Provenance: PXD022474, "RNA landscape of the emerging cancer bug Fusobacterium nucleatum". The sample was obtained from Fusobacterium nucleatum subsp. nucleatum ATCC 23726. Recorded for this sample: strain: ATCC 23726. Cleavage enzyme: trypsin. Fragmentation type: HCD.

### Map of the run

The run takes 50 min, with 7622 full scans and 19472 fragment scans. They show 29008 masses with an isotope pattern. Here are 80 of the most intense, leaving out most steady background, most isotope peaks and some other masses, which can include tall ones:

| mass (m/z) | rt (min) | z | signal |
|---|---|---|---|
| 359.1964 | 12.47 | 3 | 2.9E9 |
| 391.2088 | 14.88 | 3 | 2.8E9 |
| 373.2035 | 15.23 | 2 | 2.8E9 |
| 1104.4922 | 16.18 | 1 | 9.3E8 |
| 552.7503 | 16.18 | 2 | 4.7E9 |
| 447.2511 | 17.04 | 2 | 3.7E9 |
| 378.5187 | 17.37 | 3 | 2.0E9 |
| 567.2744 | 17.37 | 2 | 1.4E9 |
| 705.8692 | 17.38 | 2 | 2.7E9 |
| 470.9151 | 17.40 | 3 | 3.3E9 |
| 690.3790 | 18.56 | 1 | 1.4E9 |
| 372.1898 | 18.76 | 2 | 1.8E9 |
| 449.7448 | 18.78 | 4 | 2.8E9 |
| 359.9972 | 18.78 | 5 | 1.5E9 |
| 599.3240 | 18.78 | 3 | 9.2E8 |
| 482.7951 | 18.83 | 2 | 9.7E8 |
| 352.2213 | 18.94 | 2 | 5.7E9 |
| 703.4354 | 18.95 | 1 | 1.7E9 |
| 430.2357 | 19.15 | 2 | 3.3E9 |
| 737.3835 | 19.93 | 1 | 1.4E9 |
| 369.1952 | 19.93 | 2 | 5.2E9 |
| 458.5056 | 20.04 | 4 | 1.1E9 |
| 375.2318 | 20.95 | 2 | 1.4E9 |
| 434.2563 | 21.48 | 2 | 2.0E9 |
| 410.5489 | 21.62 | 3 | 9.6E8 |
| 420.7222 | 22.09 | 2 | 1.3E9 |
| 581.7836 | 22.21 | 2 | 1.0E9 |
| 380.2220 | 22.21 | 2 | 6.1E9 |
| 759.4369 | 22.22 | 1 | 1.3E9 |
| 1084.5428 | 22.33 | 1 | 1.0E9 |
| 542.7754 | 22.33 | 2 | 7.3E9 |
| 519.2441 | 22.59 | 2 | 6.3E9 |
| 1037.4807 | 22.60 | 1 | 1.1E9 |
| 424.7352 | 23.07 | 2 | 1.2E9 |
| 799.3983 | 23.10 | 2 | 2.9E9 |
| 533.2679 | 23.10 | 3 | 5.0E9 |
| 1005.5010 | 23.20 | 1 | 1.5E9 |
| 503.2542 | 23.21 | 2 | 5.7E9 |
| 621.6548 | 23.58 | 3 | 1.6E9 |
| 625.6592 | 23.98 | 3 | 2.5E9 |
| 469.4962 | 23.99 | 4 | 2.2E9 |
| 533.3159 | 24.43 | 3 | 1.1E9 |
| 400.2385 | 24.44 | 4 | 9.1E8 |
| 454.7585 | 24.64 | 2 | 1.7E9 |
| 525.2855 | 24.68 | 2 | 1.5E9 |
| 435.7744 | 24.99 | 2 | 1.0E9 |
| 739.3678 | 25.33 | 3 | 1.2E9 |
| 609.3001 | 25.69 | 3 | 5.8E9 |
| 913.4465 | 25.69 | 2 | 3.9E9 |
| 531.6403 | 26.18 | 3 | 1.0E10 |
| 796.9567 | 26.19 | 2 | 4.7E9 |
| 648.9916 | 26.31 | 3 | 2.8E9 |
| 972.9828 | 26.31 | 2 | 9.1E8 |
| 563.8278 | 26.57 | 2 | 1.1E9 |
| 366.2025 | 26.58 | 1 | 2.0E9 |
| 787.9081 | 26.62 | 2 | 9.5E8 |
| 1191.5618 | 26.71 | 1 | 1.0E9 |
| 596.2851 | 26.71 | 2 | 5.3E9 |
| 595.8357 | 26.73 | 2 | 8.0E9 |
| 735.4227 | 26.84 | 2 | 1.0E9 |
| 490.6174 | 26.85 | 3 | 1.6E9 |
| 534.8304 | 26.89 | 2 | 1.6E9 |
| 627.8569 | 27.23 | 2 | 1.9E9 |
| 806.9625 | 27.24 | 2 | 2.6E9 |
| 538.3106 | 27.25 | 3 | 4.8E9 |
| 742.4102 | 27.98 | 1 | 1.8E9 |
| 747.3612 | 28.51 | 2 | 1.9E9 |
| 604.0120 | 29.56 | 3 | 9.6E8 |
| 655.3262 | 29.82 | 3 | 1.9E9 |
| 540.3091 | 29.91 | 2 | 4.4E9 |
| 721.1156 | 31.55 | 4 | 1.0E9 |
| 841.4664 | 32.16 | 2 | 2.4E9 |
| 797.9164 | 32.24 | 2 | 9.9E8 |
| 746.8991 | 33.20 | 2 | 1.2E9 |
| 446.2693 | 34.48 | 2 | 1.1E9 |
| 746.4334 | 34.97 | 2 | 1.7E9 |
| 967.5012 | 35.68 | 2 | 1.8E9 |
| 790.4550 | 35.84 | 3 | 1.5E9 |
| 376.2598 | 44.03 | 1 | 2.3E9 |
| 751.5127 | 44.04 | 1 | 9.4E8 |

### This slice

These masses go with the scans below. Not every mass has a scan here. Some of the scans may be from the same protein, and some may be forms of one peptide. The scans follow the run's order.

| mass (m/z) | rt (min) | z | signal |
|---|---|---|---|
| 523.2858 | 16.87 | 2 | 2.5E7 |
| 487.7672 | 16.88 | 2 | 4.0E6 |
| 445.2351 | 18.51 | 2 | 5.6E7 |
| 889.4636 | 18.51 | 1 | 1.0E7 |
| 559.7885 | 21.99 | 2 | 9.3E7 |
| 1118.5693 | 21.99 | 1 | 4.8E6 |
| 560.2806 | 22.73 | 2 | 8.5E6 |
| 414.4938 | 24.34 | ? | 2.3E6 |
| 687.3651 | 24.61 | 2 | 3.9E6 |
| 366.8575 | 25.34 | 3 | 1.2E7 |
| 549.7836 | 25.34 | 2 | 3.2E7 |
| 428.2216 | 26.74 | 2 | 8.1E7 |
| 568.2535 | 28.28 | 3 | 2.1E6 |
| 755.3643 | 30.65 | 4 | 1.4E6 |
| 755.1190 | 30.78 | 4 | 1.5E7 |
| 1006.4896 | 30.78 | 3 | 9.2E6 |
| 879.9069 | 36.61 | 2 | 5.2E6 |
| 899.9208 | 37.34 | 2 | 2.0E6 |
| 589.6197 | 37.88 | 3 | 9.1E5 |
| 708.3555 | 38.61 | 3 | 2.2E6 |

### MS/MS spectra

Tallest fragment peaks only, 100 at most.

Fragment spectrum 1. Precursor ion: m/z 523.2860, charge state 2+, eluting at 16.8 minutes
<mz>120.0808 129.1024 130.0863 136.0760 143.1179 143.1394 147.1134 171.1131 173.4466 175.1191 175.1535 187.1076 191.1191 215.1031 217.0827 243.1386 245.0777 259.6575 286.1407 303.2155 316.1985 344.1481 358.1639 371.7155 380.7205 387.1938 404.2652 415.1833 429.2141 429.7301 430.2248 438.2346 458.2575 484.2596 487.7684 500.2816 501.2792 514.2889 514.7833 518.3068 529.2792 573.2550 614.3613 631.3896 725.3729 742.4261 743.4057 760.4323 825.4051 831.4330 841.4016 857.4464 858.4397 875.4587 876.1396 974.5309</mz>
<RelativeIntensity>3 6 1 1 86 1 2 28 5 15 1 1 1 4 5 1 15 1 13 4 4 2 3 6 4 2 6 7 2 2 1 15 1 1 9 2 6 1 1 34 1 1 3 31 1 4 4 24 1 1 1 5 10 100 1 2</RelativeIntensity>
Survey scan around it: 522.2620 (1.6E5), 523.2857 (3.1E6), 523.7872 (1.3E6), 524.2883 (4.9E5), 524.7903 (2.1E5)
Possible sequences:
1. AVDEINTKR | firm
Protein: YARHG domain-containing protein (HMPREF0397_1238, D5RDF3)
Fragment annotation:
  875.4587 y7
  143.1179 a2
  518.3068 y4
  631.3896 y5
  171.1131 b2
  760.4323 y6
  438.2346 y7^2
  175.1191 y1
  245.0777 internal DE
  286.1407 b3
  858.4397 y7-17
  487.7684 y8^2
  415.1833 b4
  404.2652 y3
  371.7155 y6-18^2
  501.2792 y4-17
  857.4464 y7-18
  217.0827 internal DE-28
  215.1031 internal VD
  303.2155 y2
  380.7205 y6^2
  316.1985 y5^2
  742.4261 y6-18
  743.4057 y6-17
  358.1639 internal DEI
  614.3613 y5-17
  344.1481 internal VDE
  974.5309 y8
  187.1076 internal VD-28
  259.6575 y4^2

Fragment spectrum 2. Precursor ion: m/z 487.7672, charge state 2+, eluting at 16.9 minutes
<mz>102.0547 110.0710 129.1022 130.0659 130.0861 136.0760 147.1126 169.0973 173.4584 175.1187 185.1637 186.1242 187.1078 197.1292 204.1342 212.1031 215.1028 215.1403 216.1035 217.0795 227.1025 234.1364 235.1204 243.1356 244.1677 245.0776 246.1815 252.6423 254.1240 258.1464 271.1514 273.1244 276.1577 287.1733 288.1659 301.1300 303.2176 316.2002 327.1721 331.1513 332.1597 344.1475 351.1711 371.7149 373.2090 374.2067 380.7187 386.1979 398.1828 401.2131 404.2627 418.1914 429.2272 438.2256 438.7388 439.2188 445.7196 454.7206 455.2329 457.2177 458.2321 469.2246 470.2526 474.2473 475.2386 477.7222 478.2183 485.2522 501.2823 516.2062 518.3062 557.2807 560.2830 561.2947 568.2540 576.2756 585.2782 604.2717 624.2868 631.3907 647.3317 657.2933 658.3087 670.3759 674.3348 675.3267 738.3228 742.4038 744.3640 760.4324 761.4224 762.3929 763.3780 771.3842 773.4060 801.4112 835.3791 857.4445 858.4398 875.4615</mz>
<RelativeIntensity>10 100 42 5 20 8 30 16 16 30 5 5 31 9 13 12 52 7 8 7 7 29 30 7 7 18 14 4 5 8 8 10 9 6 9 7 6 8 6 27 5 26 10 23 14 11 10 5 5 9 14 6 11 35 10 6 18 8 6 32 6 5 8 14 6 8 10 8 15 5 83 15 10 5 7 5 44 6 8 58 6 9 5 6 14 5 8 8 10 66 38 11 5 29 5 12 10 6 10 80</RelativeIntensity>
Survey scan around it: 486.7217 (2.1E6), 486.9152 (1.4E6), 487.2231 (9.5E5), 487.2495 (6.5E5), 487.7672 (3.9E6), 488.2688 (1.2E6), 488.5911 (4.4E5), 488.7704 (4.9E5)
Against scan 1, the neutral mass is about 71.04 Da lighter. The two peak together, so the shorter may have broken off the longer in the ion source. The peaks in common include that scan's y3, y4, y5, y5^2, y6, y6^2, y7 and y7^2. Moved by the same mass: scan 1's b3 to 215.1028 (b2 here), b4 to 344.1475 (b3 here).
Possible sequences:
1. VDEINTKR | firm
Protein: YARHG domain-containing protein (HMPREF0397_1238, D5RDF3)
Fragment annotation:
  518.3062 y4
  875.4615 y7
  760.4324 y6
  631.3907 y5
  215.1028 b2
  438.2256 y7^2
  187.1078 a2
  175.1187 y1
  344.1475 b3
  371.7149 y6-18^2
  501.2823 y4-17
  404.2627 y3
  429.2272 y7-18^2
  102.0547 imm(E)
  380.7187 y6^2
  858.4398 y7-17
  316.2002 y5^2
  216.1035 b2+i
  857.4445 y7-18
  439.2188 b4-18
  303.2176 y2

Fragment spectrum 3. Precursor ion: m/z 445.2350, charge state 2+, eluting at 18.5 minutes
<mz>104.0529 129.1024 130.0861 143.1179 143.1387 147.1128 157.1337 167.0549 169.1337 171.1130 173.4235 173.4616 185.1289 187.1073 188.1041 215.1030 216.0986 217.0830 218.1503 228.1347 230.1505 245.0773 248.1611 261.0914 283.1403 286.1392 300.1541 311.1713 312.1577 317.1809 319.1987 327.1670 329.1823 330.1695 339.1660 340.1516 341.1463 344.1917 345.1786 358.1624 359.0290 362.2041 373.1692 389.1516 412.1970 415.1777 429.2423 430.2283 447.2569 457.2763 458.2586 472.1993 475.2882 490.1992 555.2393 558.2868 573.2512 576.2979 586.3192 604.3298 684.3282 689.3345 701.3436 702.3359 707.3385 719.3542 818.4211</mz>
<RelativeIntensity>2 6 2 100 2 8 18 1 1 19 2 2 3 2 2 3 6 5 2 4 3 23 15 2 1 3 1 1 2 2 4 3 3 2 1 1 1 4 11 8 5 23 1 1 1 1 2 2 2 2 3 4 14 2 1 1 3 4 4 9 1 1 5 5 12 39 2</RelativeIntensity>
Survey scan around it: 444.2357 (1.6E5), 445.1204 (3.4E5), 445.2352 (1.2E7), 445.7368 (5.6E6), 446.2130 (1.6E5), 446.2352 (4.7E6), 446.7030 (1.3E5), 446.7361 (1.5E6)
Compared with scan 1, this peptide measures about 156.10 Da lighter. Shared peaks include that scan's b2, b3 and b4. Shifted by that mass: scan 1's y2 to 147.1128 (y1 here), y3 to 248.1611 (y2 here), y4 to 362.2041 (y3 here), y5 to 475.2882 (y4 here), y6 to 604.3298 (y5 here).
Possible sequences:
1. AVDEINTK | firm
Protein: YARHG domain-containing protein (HMPREF0397_1238, D5RDF3)
Fragment annotation:
  143.1179 a2
  719.3542 y6
  362.2041 y3
  245.0773 internal DE
  171.1130 b2
  248.1611 y2
  475.2882 y4
  345.1786 y3-17
  604.3298 y5
  358.1624 internal DEI
  147.1128 y1
  129.1024 y1-18
  216.0986 internal NT
  217.0830 internal DE-28
  701.3436 y6-18
  702.3359 y6-17
  228.1347 internal IN
  344.1917 y3-18
  586.3192 y5-18
  230.1505 y2-18
  286.1392 b3
  215.1030 internal VD
  458.2586 y4-17
  329.1823 internal INT
  130.0861 y1-17
  188.1041 internal NT-28
  457.2763 y4-18
  818.4211 y7
  187.1073 internal VD-28
  340.1516 internal DEI-18
  415.1777 b4
  311.1713 internal INT-18

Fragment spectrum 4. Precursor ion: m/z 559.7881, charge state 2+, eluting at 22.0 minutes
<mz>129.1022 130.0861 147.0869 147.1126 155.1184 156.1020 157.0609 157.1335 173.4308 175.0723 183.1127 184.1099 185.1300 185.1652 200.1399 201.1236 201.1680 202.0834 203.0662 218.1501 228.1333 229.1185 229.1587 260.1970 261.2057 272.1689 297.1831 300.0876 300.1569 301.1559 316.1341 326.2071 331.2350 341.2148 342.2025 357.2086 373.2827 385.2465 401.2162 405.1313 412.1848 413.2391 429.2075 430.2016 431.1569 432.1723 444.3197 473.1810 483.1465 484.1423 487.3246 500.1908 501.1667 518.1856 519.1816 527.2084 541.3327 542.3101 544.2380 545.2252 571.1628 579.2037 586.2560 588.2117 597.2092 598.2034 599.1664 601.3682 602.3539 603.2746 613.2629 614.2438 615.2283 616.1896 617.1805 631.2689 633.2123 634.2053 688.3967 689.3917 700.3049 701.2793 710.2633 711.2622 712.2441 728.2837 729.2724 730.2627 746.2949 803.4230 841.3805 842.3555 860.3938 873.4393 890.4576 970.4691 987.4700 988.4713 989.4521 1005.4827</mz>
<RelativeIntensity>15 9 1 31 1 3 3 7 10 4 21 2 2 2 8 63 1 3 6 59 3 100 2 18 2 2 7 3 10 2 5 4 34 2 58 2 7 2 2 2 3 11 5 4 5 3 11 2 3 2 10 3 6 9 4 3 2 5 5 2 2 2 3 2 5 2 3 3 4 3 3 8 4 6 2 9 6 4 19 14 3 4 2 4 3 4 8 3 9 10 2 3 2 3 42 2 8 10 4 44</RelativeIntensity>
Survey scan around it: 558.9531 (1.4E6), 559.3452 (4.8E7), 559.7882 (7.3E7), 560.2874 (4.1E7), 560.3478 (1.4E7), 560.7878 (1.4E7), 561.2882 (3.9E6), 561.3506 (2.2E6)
Possible sequences:
1. IDSDSNNIIK | firm
Protein: YARHG domain-containing protein (HMPREF0397_1238, D5RDF3)
Fragment annotation:
  229.1185 b2
  201.1236 a2
  1005.4827 y9
  890.4576 y8
  147.1126 y1
  688.3967 y6
  260.1970 y2
  129.1022 y1-18
  803.4230 y7
  487.3246 y4
  988.4713 y9-18+i
  130.0861 y1-17
  746.2949 b7
  614.2438 b6-18
  987.4700 y9-18
  729.2724 b7-17
  200.1399 internal NI-28
  373.2827 y3
  203.0662 internal DS
  429.2075 internal SNNI
  728.2837 b7-18
  615.2283 b6-17
  175.0723 internal DS-28
  601.3682 y5
  202.0834 internal SN
  228.1333 internal NI
  842.3555 b8-17
  873.4393 y8-17

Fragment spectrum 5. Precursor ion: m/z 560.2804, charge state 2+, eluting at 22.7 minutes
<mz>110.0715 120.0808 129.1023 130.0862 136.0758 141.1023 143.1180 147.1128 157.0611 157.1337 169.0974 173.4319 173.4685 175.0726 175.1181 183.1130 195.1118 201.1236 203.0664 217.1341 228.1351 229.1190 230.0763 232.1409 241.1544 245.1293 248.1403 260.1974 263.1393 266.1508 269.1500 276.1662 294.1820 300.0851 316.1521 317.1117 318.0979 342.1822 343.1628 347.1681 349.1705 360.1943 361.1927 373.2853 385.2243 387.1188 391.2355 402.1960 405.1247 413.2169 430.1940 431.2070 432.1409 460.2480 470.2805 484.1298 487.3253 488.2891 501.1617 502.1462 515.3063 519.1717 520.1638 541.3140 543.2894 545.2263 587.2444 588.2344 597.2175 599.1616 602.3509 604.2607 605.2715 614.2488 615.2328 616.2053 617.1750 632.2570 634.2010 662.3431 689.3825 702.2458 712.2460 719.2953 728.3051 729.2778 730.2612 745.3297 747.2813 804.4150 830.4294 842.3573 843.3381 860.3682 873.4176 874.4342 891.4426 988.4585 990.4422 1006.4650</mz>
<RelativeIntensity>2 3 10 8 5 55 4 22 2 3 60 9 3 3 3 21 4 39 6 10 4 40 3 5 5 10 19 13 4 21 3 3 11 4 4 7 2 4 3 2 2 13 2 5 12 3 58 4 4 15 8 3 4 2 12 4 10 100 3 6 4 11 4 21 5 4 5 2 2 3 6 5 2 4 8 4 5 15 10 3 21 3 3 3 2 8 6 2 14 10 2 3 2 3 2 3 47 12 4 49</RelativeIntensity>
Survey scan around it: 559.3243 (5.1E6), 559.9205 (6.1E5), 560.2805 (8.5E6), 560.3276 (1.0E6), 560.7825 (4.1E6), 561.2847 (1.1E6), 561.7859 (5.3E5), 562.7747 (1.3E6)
Relative to scan 4, this peptide measures about 0.98 Da heavier. Recurring here: that scan's b2, y1, y2, y3 and y4. Shifted by that mass: that scan's b7 to 747.2813, y5 to 602.3509, y6 to 689.3825, y7 to 804.4150, y8 to 891.4426.
Possible sequences:
1. IDSDSN[Deamidated]NIIK | good
2. IDSDSNN[Deamidated]IIK | speculative
Protein: YARHG domain-containing protein (HMPREF0397_1238, D5RDF3)
Fragment annotation for the first candidate:
  1006.4650 y9
  891.4426 y8
  229.1190 b2
  201.1236 a2
  147.1128 y1
  689.3825 y6
  747.2813 b7
  260.1974 y2
  988.4585 y9-18
  129.1023 y1-18
  487.3253 y4
  804.4150 y7
  615.2328 b6-18
  729.2778 b7-18
  430.1940 internal SN[Deamidated]NI
  130.0862 y1-17
  317.1117 internal SN[Deamidated]N
  730.2612 b7-17
  602.3509 y5
  373.2853 y3
  316.1521 b3
  432.1409 internal DSN[Deamidated]N
  616.2053 b6-17
  405.1247 internal DSDS
  343.1628 internal N[Deamidated]NI
  860.3682 b8
  842.3573 b8-18
  843.3381 b8-17

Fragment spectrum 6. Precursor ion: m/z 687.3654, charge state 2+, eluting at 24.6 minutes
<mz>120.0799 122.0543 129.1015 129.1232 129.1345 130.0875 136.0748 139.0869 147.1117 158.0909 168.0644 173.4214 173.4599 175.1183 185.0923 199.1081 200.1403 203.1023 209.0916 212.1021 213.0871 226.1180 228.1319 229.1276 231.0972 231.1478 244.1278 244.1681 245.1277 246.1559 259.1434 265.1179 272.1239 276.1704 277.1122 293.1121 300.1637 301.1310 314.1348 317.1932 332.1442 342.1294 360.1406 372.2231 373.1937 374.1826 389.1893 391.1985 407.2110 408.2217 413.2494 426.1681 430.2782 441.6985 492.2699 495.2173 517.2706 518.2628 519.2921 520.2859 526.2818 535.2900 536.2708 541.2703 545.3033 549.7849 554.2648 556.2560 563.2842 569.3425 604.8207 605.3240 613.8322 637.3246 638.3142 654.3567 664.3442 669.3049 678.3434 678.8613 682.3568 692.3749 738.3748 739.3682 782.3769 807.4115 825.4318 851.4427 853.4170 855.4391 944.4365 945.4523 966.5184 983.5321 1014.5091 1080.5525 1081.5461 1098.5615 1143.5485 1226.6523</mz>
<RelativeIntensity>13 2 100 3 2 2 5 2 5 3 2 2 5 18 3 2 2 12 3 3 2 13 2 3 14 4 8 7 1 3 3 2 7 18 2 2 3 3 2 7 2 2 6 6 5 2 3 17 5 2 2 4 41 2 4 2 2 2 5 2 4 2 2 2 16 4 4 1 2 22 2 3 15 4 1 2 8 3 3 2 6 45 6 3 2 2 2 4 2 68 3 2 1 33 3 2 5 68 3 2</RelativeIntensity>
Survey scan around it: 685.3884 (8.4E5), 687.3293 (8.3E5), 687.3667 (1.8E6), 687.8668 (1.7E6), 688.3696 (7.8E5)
Possible sequences:
1. FKDKYFDIAAR | firm
Protein: YARHG domain-containing protein (HMPREF0397_1238, D5RDF3)
Fragment annotation:
  855.4391 y7
  1098.5615 y9
  692.3749 y6
  430.2782 y4
  983.5321 y8
  276.1704 b2
  175.1183 y1
  391.1985 b3
  545.3033 y5
  613.8322 y10^2
  120.0799 imm(F)
  664.3442 b5-18
  244.1278 internal KD
  317.1932 y3
  372.2231 internal KDK
  682.3568 b5
  136.0748 imm(Y)
  519.2921 b4
  1081.5461 y9-17
  492.2699 y8^2
  549.7849 y9^2
  554.2648 internal DKYF
  426.1681 internal YFD
  229.1276 y2-17
  259.1434 b2-17
  300.1637 y3-17
  605.3240 y10-17^2
  158.0909 y1-17
  246.1559 y2
  678.8613 p-17^2
  535.2900 internal KDKY
  1080.5525 y9-18
  541.2703 y9-17^2
  1226.6523 y10
  604.8207 y10-18^2
  413.2494 y4-17
  966.5184 y8-17

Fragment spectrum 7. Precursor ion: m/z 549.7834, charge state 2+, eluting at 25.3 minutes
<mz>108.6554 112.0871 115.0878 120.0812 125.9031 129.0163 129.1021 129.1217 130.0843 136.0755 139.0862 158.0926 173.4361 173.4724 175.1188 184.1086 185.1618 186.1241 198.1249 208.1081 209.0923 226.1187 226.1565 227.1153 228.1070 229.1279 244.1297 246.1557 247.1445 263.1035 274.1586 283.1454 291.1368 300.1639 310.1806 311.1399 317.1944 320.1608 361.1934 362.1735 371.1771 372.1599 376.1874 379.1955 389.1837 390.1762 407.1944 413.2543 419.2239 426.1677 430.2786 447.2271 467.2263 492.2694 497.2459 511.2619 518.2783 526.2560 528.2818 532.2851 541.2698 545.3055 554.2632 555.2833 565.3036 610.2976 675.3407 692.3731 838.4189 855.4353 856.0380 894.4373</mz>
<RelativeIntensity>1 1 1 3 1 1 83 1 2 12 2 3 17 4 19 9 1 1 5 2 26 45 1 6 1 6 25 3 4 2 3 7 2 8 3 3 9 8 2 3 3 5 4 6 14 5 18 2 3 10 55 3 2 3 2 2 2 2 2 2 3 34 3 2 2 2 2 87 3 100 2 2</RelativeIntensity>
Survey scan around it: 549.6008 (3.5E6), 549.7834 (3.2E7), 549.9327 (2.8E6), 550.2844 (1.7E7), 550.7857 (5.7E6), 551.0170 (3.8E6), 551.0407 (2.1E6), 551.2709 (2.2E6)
Compared with scan 6, the neutral mass is about 275.16 Da lighter. Recurring here: scan 6's y1, y2, y3, y4, y5, y6, y7 and y8^2. Shifted by that mass: that scan's b4 to 244.1297 (b2 here), b5 to 407.1944 (b3 here).
Possible sequences:
1. DKYFDIAAR | firm
Protein: YARHG domain-containing protein (HMPREF0397_1238, D5RDF3)
Fragment annotation:
  855.4353 y7
  692.3731 y6
  430.2786 y4
  226.1187 b2-18
  545.3055 y5
  244.1297 b2
  175.1188 y1
  407.1944 b3
  389.1837 b3-18
  136.0755 imm(Y)
  426.1677 internal YFD
  317.1944 y3
  300.1639 y3-17
  283.1454 internal YF-28
  229.1279 y2-17
  379.1955 a3
  376.1874 internal FDI
  246.1557 y2
  541.2698 p-17^2
  492.2694 y8^2
  447.2271 internal FDIA
  838.4189 y7-17
  120.0812 imm(F)
  311.1399 internal YF
  554.2632 b4
  158.0926 y1-17
  675.3407 y6-17
  413.2543 y4-17
  263.1035 internal FD
  528.2818 y5-17
  112.0871 imm(R-17)

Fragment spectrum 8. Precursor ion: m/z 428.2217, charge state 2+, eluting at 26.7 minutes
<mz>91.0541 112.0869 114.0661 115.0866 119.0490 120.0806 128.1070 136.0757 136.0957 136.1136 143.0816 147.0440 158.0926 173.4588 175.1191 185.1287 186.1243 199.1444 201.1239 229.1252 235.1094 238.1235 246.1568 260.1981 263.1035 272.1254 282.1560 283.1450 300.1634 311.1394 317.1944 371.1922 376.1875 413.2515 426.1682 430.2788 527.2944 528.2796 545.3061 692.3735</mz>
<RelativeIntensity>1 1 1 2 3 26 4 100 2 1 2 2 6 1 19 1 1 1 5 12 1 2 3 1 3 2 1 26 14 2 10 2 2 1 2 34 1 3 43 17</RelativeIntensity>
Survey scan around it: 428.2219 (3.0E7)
Compared with scan 7, the neutral mass is about 243.12 Da lighter. Recurring here: scan 7's y1, y2, y3, y4, y5 and y6. Moved by the same mass: scan 7's b4 to 311.1394 (b2 here).
Possible sequences:
1. YFDIAAR | firm
Protein: YARHG domain-containing protein (HMPREF0397_1238, D5RDF3)
Fragment annotation:
  136.0757 imm(Y)
  545.3061 y5
  430.2788 y4
  120.0806 imm(F)
  283.1450 a2
  175.1191 y1
  692.3735 y6
  317.1944 y3
  158.0926 y1-17
  263.1035 internal FD
  246.1568 y2
  528.2796 y5-17
  143.0816 internal AA
  426.1682 b3
  376.1875 internal FDI
  311.1394 b2
  371.1922 internal DIAA
  115.0866 internal AA-28
  413.2515 y4-17
  112.0869 imm(R-17)
  235.1094 internal FD-28
  185.1287 internal IA
  527.2944 y5-18

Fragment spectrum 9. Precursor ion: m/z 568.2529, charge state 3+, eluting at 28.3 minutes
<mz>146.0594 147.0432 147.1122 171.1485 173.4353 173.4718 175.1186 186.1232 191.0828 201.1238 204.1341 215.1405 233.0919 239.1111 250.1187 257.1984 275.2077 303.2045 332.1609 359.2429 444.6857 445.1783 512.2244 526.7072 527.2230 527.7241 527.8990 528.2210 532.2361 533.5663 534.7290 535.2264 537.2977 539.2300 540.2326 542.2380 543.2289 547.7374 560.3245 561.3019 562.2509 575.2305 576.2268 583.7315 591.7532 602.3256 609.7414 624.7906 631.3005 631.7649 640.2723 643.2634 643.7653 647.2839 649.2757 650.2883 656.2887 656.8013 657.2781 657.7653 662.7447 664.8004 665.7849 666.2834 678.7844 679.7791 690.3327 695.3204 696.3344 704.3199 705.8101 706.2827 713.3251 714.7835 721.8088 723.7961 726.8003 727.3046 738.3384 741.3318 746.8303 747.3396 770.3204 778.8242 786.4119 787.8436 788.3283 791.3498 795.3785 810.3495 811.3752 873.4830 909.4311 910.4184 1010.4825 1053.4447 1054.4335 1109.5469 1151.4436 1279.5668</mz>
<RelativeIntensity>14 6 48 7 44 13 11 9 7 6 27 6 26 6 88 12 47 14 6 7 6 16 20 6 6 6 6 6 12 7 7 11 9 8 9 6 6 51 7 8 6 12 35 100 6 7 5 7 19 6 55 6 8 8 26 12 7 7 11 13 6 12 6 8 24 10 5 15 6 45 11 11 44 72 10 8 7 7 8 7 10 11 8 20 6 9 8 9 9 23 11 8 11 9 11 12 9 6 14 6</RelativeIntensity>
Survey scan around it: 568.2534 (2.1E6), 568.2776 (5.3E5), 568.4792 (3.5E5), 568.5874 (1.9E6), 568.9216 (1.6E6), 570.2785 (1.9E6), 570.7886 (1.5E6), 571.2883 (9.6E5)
Possible sequences: unknown

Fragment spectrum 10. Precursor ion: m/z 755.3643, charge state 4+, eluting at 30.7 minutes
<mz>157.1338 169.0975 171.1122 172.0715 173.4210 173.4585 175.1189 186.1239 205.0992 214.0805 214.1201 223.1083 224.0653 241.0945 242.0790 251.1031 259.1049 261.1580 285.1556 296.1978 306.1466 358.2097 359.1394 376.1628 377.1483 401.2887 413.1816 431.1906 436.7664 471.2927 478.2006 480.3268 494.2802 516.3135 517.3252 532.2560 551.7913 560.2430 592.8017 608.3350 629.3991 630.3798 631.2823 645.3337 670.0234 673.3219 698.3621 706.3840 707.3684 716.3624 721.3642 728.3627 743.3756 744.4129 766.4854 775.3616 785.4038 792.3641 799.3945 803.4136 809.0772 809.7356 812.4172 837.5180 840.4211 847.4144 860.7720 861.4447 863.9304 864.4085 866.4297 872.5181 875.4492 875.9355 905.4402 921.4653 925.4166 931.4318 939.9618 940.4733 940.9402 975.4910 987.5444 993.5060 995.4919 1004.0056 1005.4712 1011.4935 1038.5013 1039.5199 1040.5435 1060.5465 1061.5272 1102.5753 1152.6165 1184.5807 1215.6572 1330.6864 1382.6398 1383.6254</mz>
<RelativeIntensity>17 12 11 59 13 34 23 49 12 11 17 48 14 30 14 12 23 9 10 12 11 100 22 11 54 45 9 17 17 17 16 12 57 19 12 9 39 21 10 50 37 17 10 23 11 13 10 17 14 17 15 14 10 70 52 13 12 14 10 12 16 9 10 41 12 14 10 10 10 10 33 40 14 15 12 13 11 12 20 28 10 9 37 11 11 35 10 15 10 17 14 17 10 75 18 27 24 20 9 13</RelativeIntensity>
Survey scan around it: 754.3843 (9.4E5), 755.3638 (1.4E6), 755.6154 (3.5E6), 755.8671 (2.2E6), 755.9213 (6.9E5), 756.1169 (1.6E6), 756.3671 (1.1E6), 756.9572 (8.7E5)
Possible sequences:
1. GNSYGDTGFIKEYQQDLN[Deamidated]DKDLDIIR | firm
Protein: YARHG domain-containing protein (HMPREF0397_1238, D5RDF3)
Fragment annotation:
  1102.5753 y9
  172.0715 b2
  494.2802 y8^2
  608.3350 y10^2
  223.1083 internal SY-28
  401.2887 y3
  872.5181 y7
  551.7913 y9^2
  629.3991 y5
  987.5444 y8
  1004.0056 y16^2
  866.4297 y22^3
  241.0945 b3-18
  1215.6572 y10
  259.1049 b3
  175.1189 y1
  1330.6864 y11
  939.9618 y15^2
  516.3135 y4
  1060.5465 y17^2
  436.7664 y7^2
  809.0772 y20^3
  721.3642 y12-17^2
  847.4144 y21^3
  707.3684 y17^3
  242.0790 b3-17
  875.4492 y14^2
  931.4318 y15-17^2
  785.4038 y13-17^2
  251.1031 internal SY
  205.0992 internal GF
  995.4919 y16-17^2
  306.1466 internal TGF
  261.1580 internal FI

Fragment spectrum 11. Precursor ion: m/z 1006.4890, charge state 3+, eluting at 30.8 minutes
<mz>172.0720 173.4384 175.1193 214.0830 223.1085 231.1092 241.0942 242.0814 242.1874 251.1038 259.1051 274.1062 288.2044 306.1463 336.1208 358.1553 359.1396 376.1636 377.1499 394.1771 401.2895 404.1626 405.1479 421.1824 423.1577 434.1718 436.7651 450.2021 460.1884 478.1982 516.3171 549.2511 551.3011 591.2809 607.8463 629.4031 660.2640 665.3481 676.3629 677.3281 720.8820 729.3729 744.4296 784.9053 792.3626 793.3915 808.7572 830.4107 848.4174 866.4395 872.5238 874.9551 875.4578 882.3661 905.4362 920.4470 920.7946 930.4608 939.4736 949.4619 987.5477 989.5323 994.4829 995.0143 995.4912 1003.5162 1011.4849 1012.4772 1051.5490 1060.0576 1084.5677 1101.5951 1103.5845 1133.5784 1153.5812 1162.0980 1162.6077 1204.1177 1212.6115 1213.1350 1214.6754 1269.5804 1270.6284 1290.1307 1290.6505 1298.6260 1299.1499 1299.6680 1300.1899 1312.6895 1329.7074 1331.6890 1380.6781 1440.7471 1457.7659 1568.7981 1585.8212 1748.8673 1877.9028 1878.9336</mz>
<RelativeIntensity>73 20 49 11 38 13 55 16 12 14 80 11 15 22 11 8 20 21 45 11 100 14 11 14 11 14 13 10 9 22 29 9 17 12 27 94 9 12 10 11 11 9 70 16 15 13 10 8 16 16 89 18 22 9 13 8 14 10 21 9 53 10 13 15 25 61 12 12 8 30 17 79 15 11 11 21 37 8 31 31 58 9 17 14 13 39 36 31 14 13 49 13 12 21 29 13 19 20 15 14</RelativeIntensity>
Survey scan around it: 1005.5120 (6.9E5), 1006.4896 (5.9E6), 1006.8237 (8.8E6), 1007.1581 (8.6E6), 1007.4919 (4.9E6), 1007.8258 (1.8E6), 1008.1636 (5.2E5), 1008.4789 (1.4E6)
Relative to scan 10, the neutral mass is about 0.98 Da lighter. The peaks in common include scan 10's b3, y1, y3, y4, y5, y7, y7^2 and y8. Moved by the same mass, divided by the ion's charge: scan 10's y9 to 1101.5951, y9^2 to 551.3011, y10 to 1214.6754, y10^2 to 607.8463, y11 to 1329.7074.
Possible sequences:
1. GNSYGDTGFIKEYQQDLNDKDLDIIR | firm
Protein: YARHG domain-containing protein (HMPREF0397_1238, D5RDF3)
Fragment annotation:
  401.2895 y3
  629.4031 y5
  872.5238 y7
  259.1051 b3
  1101.5951 y9
  172.0720 b2
  744.4296 y6
  1003.5162 y16^2
  1214.6754 y10
  241.0942 b3-18
  987.5477 y8
  175.1193 y1
  1329.7074 y11
  223.1085 internal SY-28
  1162.6077 y19^2+i
  1212.6115 y20^2
  1060.0576 y17^2
  516.3171 y4
  1457.7659 y12
  607.8463 y10^2
  875.4578 y14^2+i
  306.1463 internal TGF
  1162.0980 y19^2
  1440.7471 y12-17
  939.4736 y15^2
  1748.8673 y14
  1585.8212 y13
  874.9551 y14^2
  1084.5677 y9-17
  551.3011 y9^2
  242.0814 b3-17
  866.4395 y14-17^2
  784.9053 y13-17^2
  995.0143 y16-17^2
  1877.9028 y15
  288.2044 y2
  404.1626 b4-18
  1290.1307 y22-17^2
  251.1038 internal SY
  231.1092 a3
  436.7651 y7^2
  1568.7981 y13-17
  1312.6895 y11-17
  665.3481 y11^2
  242.1874 internal IK
  720.8820 y12-17^2
  405.1479 b4-17
  1133.5784 y18^2
  274.1062 internal GDT
  336.1208 internal YGD
  1153.5812 y19-17^2
  930.4608 y15-18^2
  1269.5804 b12
  1204.1177 y20-17^2
  1051.5490 y17-17^2

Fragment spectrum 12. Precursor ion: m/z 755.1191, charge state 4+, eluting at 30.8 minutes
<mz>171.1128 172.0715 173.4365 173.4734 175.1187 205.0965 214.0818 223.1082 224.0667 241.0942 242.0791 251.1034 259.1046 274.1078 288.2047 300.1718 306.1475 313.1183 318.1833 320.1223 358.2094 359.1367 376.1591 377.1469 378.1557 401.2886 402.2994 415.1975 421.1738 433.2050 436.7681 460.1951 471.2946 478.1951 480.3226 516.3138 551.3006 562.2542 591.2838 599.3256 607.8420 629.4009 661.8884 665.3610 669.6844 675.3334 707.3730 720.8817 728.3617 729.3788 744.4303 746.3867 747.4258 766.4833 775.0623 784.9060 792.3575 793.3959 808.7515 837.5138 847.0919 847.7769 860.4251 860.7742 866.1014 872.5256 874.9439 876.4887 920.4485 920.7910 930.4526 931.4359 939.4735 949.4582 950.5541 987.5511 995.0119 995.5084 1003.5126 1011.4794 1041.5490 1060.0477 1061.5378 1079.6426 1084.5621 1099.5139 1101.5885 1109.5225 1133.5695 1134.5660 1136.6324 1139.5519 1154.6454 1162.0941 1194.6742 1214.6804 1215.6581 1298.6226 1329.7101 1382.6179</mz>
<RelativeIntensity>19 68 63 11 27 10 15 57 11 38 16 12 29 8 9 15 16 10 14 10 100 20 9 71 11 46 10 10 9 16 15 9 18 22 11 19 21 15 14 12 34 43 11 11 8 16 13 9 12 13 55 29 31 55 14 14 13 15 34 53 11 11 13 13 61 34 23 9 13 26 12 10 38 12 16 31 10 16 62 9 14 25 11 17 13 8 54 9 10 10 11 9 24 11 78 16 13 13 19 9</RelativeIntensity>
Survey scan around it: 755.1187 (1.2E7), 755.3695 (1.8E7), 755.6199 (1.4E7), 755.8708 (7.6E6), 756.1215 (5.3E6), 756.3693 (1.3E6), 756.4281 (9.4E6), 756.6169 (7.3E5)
Same neutral mass as scan 11, in a different charge state and at about the same time. Recurring here: that scan's y11, y11^2, y14^2, y15^2, y16^2, y17^2, y18^2 and y19^2.
Possible sequences:
1. GNSYGDTGFIKEYQQDLNDKDLDIIR | firm
Protein: YARHG domain-containing protein (HMPREF0397_1238, D5RDF3)
Fragment annotation:
  172.0715 b2
  1003.5126 y16^2
  866.1014 y22^3
  223.1082 internal SY-28
  744.4303 y6
  1101.5885 y9
  401.2886 y3
  629.4009 y5
  241.0942 b3-18
  939.4735 y15^2
  607.8420 y10^2
  872.5256 y7
  808.7515 y20^3
  987.5511 y8
  259.1046 b3
  175.1187 y1
  920.7910 y23^3+i
  1060.0477 y17^2
  874.9439 y14^2
  551.3006 y9^2
  1329.7101 y11
  516.3138 y4
  995.5084 y16-17^2+i
  242.0791 b3-17
  1214.6804 y10
  306.1475 internal TGF
  562.2542 b11-17^2
  436.7681 y7^2
  775.0623 y19^3
  784.9060 y13-17^2
  318.1833 internal GFI
  729.3788 y12^2
  1084.5621 y9-17
  1298.6226 y22^2
  920.4485 y23^3
  930.4526 y15-18^2
  599.3256 y10-17^2
  949.4582 y24^3
  251.1034 internal SY
  665.3610 y11^2
  847.0919 y21^3
  1162.0941 y19^2
  1133.5695 y18^2
  995.0119 y16-17^2
  205.0965 internal GF
  421.1738 internal EYQ
  720.8817 y12-17^2
  288.2047 y2

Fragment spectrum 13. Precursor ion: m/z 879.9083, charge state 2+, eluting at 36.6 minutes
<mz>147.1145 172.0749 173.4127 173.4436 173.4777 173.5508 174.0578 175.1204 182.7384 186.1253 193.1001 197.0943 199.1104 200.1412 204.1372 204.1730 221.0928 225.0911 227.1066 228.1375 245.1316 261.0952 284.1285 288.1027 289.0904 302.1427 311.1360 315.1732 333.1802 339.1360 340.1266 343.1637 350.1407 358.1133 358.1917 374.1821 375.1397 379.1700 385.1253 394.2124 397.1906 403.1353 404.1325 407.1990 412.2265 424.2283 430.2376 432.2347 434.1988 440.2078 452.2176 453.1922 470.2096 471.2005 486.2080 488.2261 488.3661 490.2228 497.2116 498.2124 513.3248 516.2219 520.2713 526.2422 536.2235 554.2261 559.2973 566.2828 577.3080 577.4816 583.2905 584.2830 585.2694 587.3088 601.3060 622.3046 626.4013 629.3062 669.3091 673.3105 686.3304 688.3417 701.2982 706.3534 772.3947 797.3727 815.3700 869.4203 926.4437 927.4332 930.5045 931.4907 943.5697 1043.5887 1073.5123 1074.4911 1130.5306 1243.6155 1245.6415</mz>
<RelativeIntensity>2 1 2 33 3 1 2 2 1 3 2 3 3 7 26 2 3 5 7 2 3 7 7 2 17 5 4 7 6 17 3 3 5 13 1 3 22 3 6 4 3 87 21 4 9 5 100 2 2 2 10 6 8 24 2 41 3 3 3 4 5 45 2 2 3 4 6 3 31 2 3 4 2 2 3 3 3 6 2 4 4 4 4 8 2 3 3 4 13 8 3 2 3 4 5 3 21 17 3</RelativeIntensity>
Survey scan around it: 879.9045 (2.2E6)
Possible sequences:
1. [Acetyl]-MDNILGFGYEFPEGK | good
Protein: YARHG domain-containing protein (HMPREF0397_1238, D5RDF3)
Fragment annotation:
  430.2376 y4
  403.1353 b3
  516.2219 b4
  488.2261 a4
  577.3080 y5
  204.1372 y2
  375.1397 a3
  1130.5306 y10
  289.0904 b2
  1243.6155 y11
  926.4437 y8
  412.2265 y4-18
  706.3534 y6
  200.1412 internal NI-28
  227.1066 internal PE
  315.1732 y3-18
  284.1285 internal PEG
  261.0952 a2
  385.1253 b3-18
  559.2973 y5-18
  629.3062 b5
  333.1802 y3
  1073.5123 y9
  350.1407 internal GYE
  869.4203 y7
  498.2124 b4-18
  686.3304 b6
  688.3417 y6-18
  186.1253 y2-18
  245.1316 internal FP
  497.2116 internal FGYE
  199.1104 internal PE-28
  147.1145 y1
  669.3091 b6-17
  228.1375 internal NI

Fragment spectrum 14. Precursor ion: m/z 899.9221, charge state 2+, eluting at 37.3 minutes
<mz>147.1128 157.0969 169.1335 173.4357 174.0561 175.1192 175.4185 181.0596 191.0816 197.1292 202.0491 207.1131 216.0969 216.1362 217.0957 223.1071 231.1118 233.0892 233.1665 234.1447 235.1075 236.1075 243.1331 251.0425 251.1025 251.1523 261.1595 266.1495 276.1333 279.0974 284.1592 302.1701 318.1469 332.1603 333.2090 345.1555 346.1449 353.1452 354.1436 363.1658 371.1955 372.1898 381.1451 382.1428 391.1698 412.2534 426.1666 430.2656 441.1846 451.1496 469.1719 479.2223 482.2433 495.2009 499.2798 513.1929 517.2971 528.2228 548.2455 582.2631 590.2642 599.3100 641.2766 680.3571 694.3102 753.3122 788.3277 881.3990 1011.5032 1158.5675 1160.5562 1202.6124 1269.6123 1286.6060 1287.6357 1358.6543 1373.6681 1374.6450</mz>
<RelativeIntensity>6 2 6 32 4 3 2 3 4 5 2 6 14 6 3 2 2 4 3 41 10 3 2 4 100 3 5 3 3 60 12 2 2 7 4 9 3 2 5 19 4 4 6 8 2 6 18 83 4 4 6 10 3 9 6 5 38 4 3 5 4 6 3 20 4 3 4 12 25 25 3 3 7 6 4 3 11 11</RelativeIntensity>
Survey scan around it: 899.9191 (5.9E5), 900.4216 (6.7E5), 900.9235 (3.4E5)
Possible sequences:
1. DYFSQFIW[Dioxidation]YSPVSK | good
Protein: YARHG domain-containing protein (HMPREF0397_1238, D5RDF3)
Fragment annotation:
  251.1025 a2
  430.2656 y4
  279.0974 b2
  234.1447 y2
  517.2971 y5
  1011.5032 y8
  1158.5675 y9
  680.3571 y6
  363.1658 internal FSQ
  426.1666 b3
  216.0969 internal SQ
  284.1592 internal SPV
  881.3990 y7-17
  1373.6681 y11
  235.1075 internal FS
  345.1555 internal FSQ-18
  332.1603 internal IW[Dioxidation]
  1269.6123 y10-17
  499.2798 y5-18
  169.1335 internal PV-28
  216.1362 y2-18
  469.1719 internal W[Dioxidation]YS
  207.1131 internal FS-28
  147.1128 y1
  412.2534 y4-18
  197.1292 internal PV
  261.1595 internal FI
  513.1929 b4
  788.3277 b6
  333.2090 y3
  266.1495 internal SPV-18
  276.1333 internal QF
  233.1665 internal FI-28
  217.0957 internal FS-18

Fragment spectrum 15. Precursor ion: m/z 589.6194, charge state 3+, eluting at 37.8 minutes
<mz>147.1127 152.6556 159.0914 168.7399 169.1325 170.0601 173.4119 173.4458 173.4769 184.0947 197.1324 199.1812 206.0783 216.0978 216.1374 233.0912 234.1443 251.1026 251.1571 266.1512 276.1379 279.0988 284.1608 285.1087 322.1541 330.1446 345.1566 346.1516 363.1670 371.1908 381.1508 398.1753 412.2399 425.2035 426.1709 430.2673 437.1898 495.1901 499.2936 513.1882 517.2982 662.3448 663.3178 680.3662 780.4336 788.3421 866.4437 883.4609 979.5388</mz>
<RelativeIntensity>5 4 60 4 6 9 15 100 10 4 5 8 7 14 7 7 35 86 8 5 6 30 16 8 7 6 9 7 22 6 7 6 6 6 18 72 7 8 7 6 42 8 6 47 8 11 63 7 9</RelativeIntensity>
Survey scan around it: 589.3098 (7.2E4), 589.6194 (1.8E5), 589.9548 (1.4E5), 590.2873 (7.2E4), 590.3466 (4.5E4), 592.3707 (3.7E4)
Compared with scan 14, this peptide measures about 31.99 Da lighter. Shared peaks include scan 14's b2, b3, b4, y1, y2, y4, y5 and y6.
Possible sequences:
1. DYFSQFIWYSPVSK | firm
Protein: YARHG domain-containing protein (HMPREF0397_1238, D5RDF3)
Fragment annotation:
  251.1026 a2
  430.2673 y4
  866.4437 y7
  159.0914 imm(W)
  680.3662 y6
  517.2982 y5
  234.1443 y2
  279.0988 b2
  363.1670 internal FSQ
  426.1709 b3
  284.1608 internal SPV
  216.0978 internal SQ
  345.1566 internal FSQ-18
  979.5388 y8
  495.1901 b4-18
  662.3448 y6-18
  499.2936 y5-18
  216.1374 y2-18
  513.1882 b4
  425.2035 y7-17^2
  371.1908 internal SPVS
  398.1753 a3
  147.1127 y1
  266.1512 internal SPV-18

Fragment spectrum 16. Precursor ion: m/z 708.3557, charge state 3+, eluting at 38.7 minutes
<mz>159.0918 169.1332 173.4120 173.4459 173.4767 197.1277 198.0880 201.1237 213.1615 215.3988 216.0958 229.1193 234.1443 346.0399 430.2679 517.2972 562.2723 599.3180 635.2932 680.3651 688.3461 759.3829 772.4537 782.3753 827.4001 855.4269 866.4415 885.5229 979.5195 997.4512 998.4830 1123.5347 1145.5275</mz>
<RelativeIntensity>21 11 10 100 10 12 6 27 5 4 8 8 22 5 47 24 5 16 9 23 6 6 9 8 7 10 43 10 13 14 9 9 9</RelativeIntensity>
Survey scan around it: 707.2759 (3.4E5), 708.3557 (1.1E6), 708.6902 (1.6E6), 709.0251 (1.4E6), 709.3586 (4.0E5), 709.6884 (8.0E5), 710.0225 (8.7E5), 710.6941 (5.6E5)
Against scan 15, the neutral mass is about 356.21 Da heavier. Shared peaks include scan 15's y2, y4, y5, y6, y7 and y8. Moved by the same mass: scan 15's b2 to 635.2932 (b5 here), b3 to 782.3753 (b6 here).
Possible sequences:
1. DLKDYFSQFIWYSPVSK | firm
Protein: YARHG domain-containing protein (HMPREF0397_1238, D5RDF3)
Fragment annotation:
  430.2679 y4
  866.4415 y7
  201.1237 a2
  517.2972 y5
  680.3651 y6
  234.1443 y2
  159.0918 imm(W)
  997.4512 b8
  979.5195 y8
  197.1277 internal PV
  169.1332 internal PV-28
  635.2932 b5
  216.0958 internal SQ
  229.1193 b2
  782.3753 b6
  198.0880 internal SQ-18

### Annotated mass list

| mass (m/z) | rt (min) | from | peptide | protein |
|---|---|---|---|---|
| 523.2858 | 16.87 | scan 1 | AVDEINTKR | YARHG domain-containing protein (D5RDF3) |
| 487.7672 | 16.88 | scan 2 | VDEINTKR | YARHG domain-containing protein (D5RDF3) |
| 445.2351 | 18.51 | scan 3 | AVDEINTK | YARHG domain-containing protein (D5RDF3) |
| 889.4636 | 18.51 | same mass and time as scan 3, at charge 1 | AVDEINTK | YARHG domain-containing protein (D5RDF3) |
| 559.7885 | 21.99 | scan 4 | IDSDSNNIIK | YARHG domain-containing protein (D5RDF3) |
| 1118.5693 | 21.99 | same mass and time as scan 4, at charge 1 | IDSDSNNIIK | YARHG domain-containing protein (D5RDF3) |
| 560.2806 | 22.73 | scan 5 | IDSDSN[Deamidated]NIIK (site uncertain) | YARHG domain-containing protein (D5RDF3) |
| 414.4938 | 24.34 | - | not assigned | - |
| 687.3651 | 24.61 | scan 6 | FKDKYFDIAAR | YARHG domain-containing protein (D5RDF3) |
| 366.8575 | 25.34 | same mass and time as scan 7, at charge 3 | DKYFDIAAR | YARHG domain-containing protein (D5RDF3) |
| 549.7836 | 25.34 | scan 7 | DKYFDIAAR | YARHG domain-containing protein (D5RDF3) |
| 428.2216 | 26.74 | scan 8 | YFDIAAR | YARHG domain-containing protein (D5RDF3) |
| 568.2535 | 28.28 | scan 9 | not assigned | - |
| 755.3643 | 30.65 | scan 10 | GNSYGDTGFIKEYQQDLN[Deamidated]DKDLDIIR | YARHG domain-containing protein (D5RDF3) |
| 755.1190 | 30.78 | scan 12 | GNSYGDTGFIKEYQQDLNDKDLDIIR | YARHG domain-containing protein (D5RDF3) |
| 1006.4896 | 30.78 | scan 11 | GNSYGDTGFIKEYQQDLNDKDLDIIR | YARHG domain-containing protein (D5RDF3) |
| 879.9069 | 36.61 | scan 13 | [Acetyl]-MDNILGFGYEFPEGK | YARHG domain-containing protein (D5RDF3) |
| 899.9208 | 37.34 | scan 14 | DYFSQFIW[Dioxidation]YSPVSK | YARHG domain-containing protein (D5RDF3) |
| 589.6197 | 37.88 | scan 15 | DYFSQFIWYSPVSK | YARHG domain-containing protein (D5RDF3) |
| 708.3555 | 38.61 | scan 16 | DLKDYFSQFIWYSPVSK | YARHG domain-containing protein (D5RDF3) |

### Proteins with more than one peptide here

- Scans 1, 2, 3, 4, 5, 6, 7, 8, 10, 11, 12, 13, 14, 15 and 16: 11 peptides of YARHG domain-containing protein (HMPREF0397_1238, D5RDF3). These scans cover residues 284-298, 304-340, 355-371 and 375-393 of its 395 residues.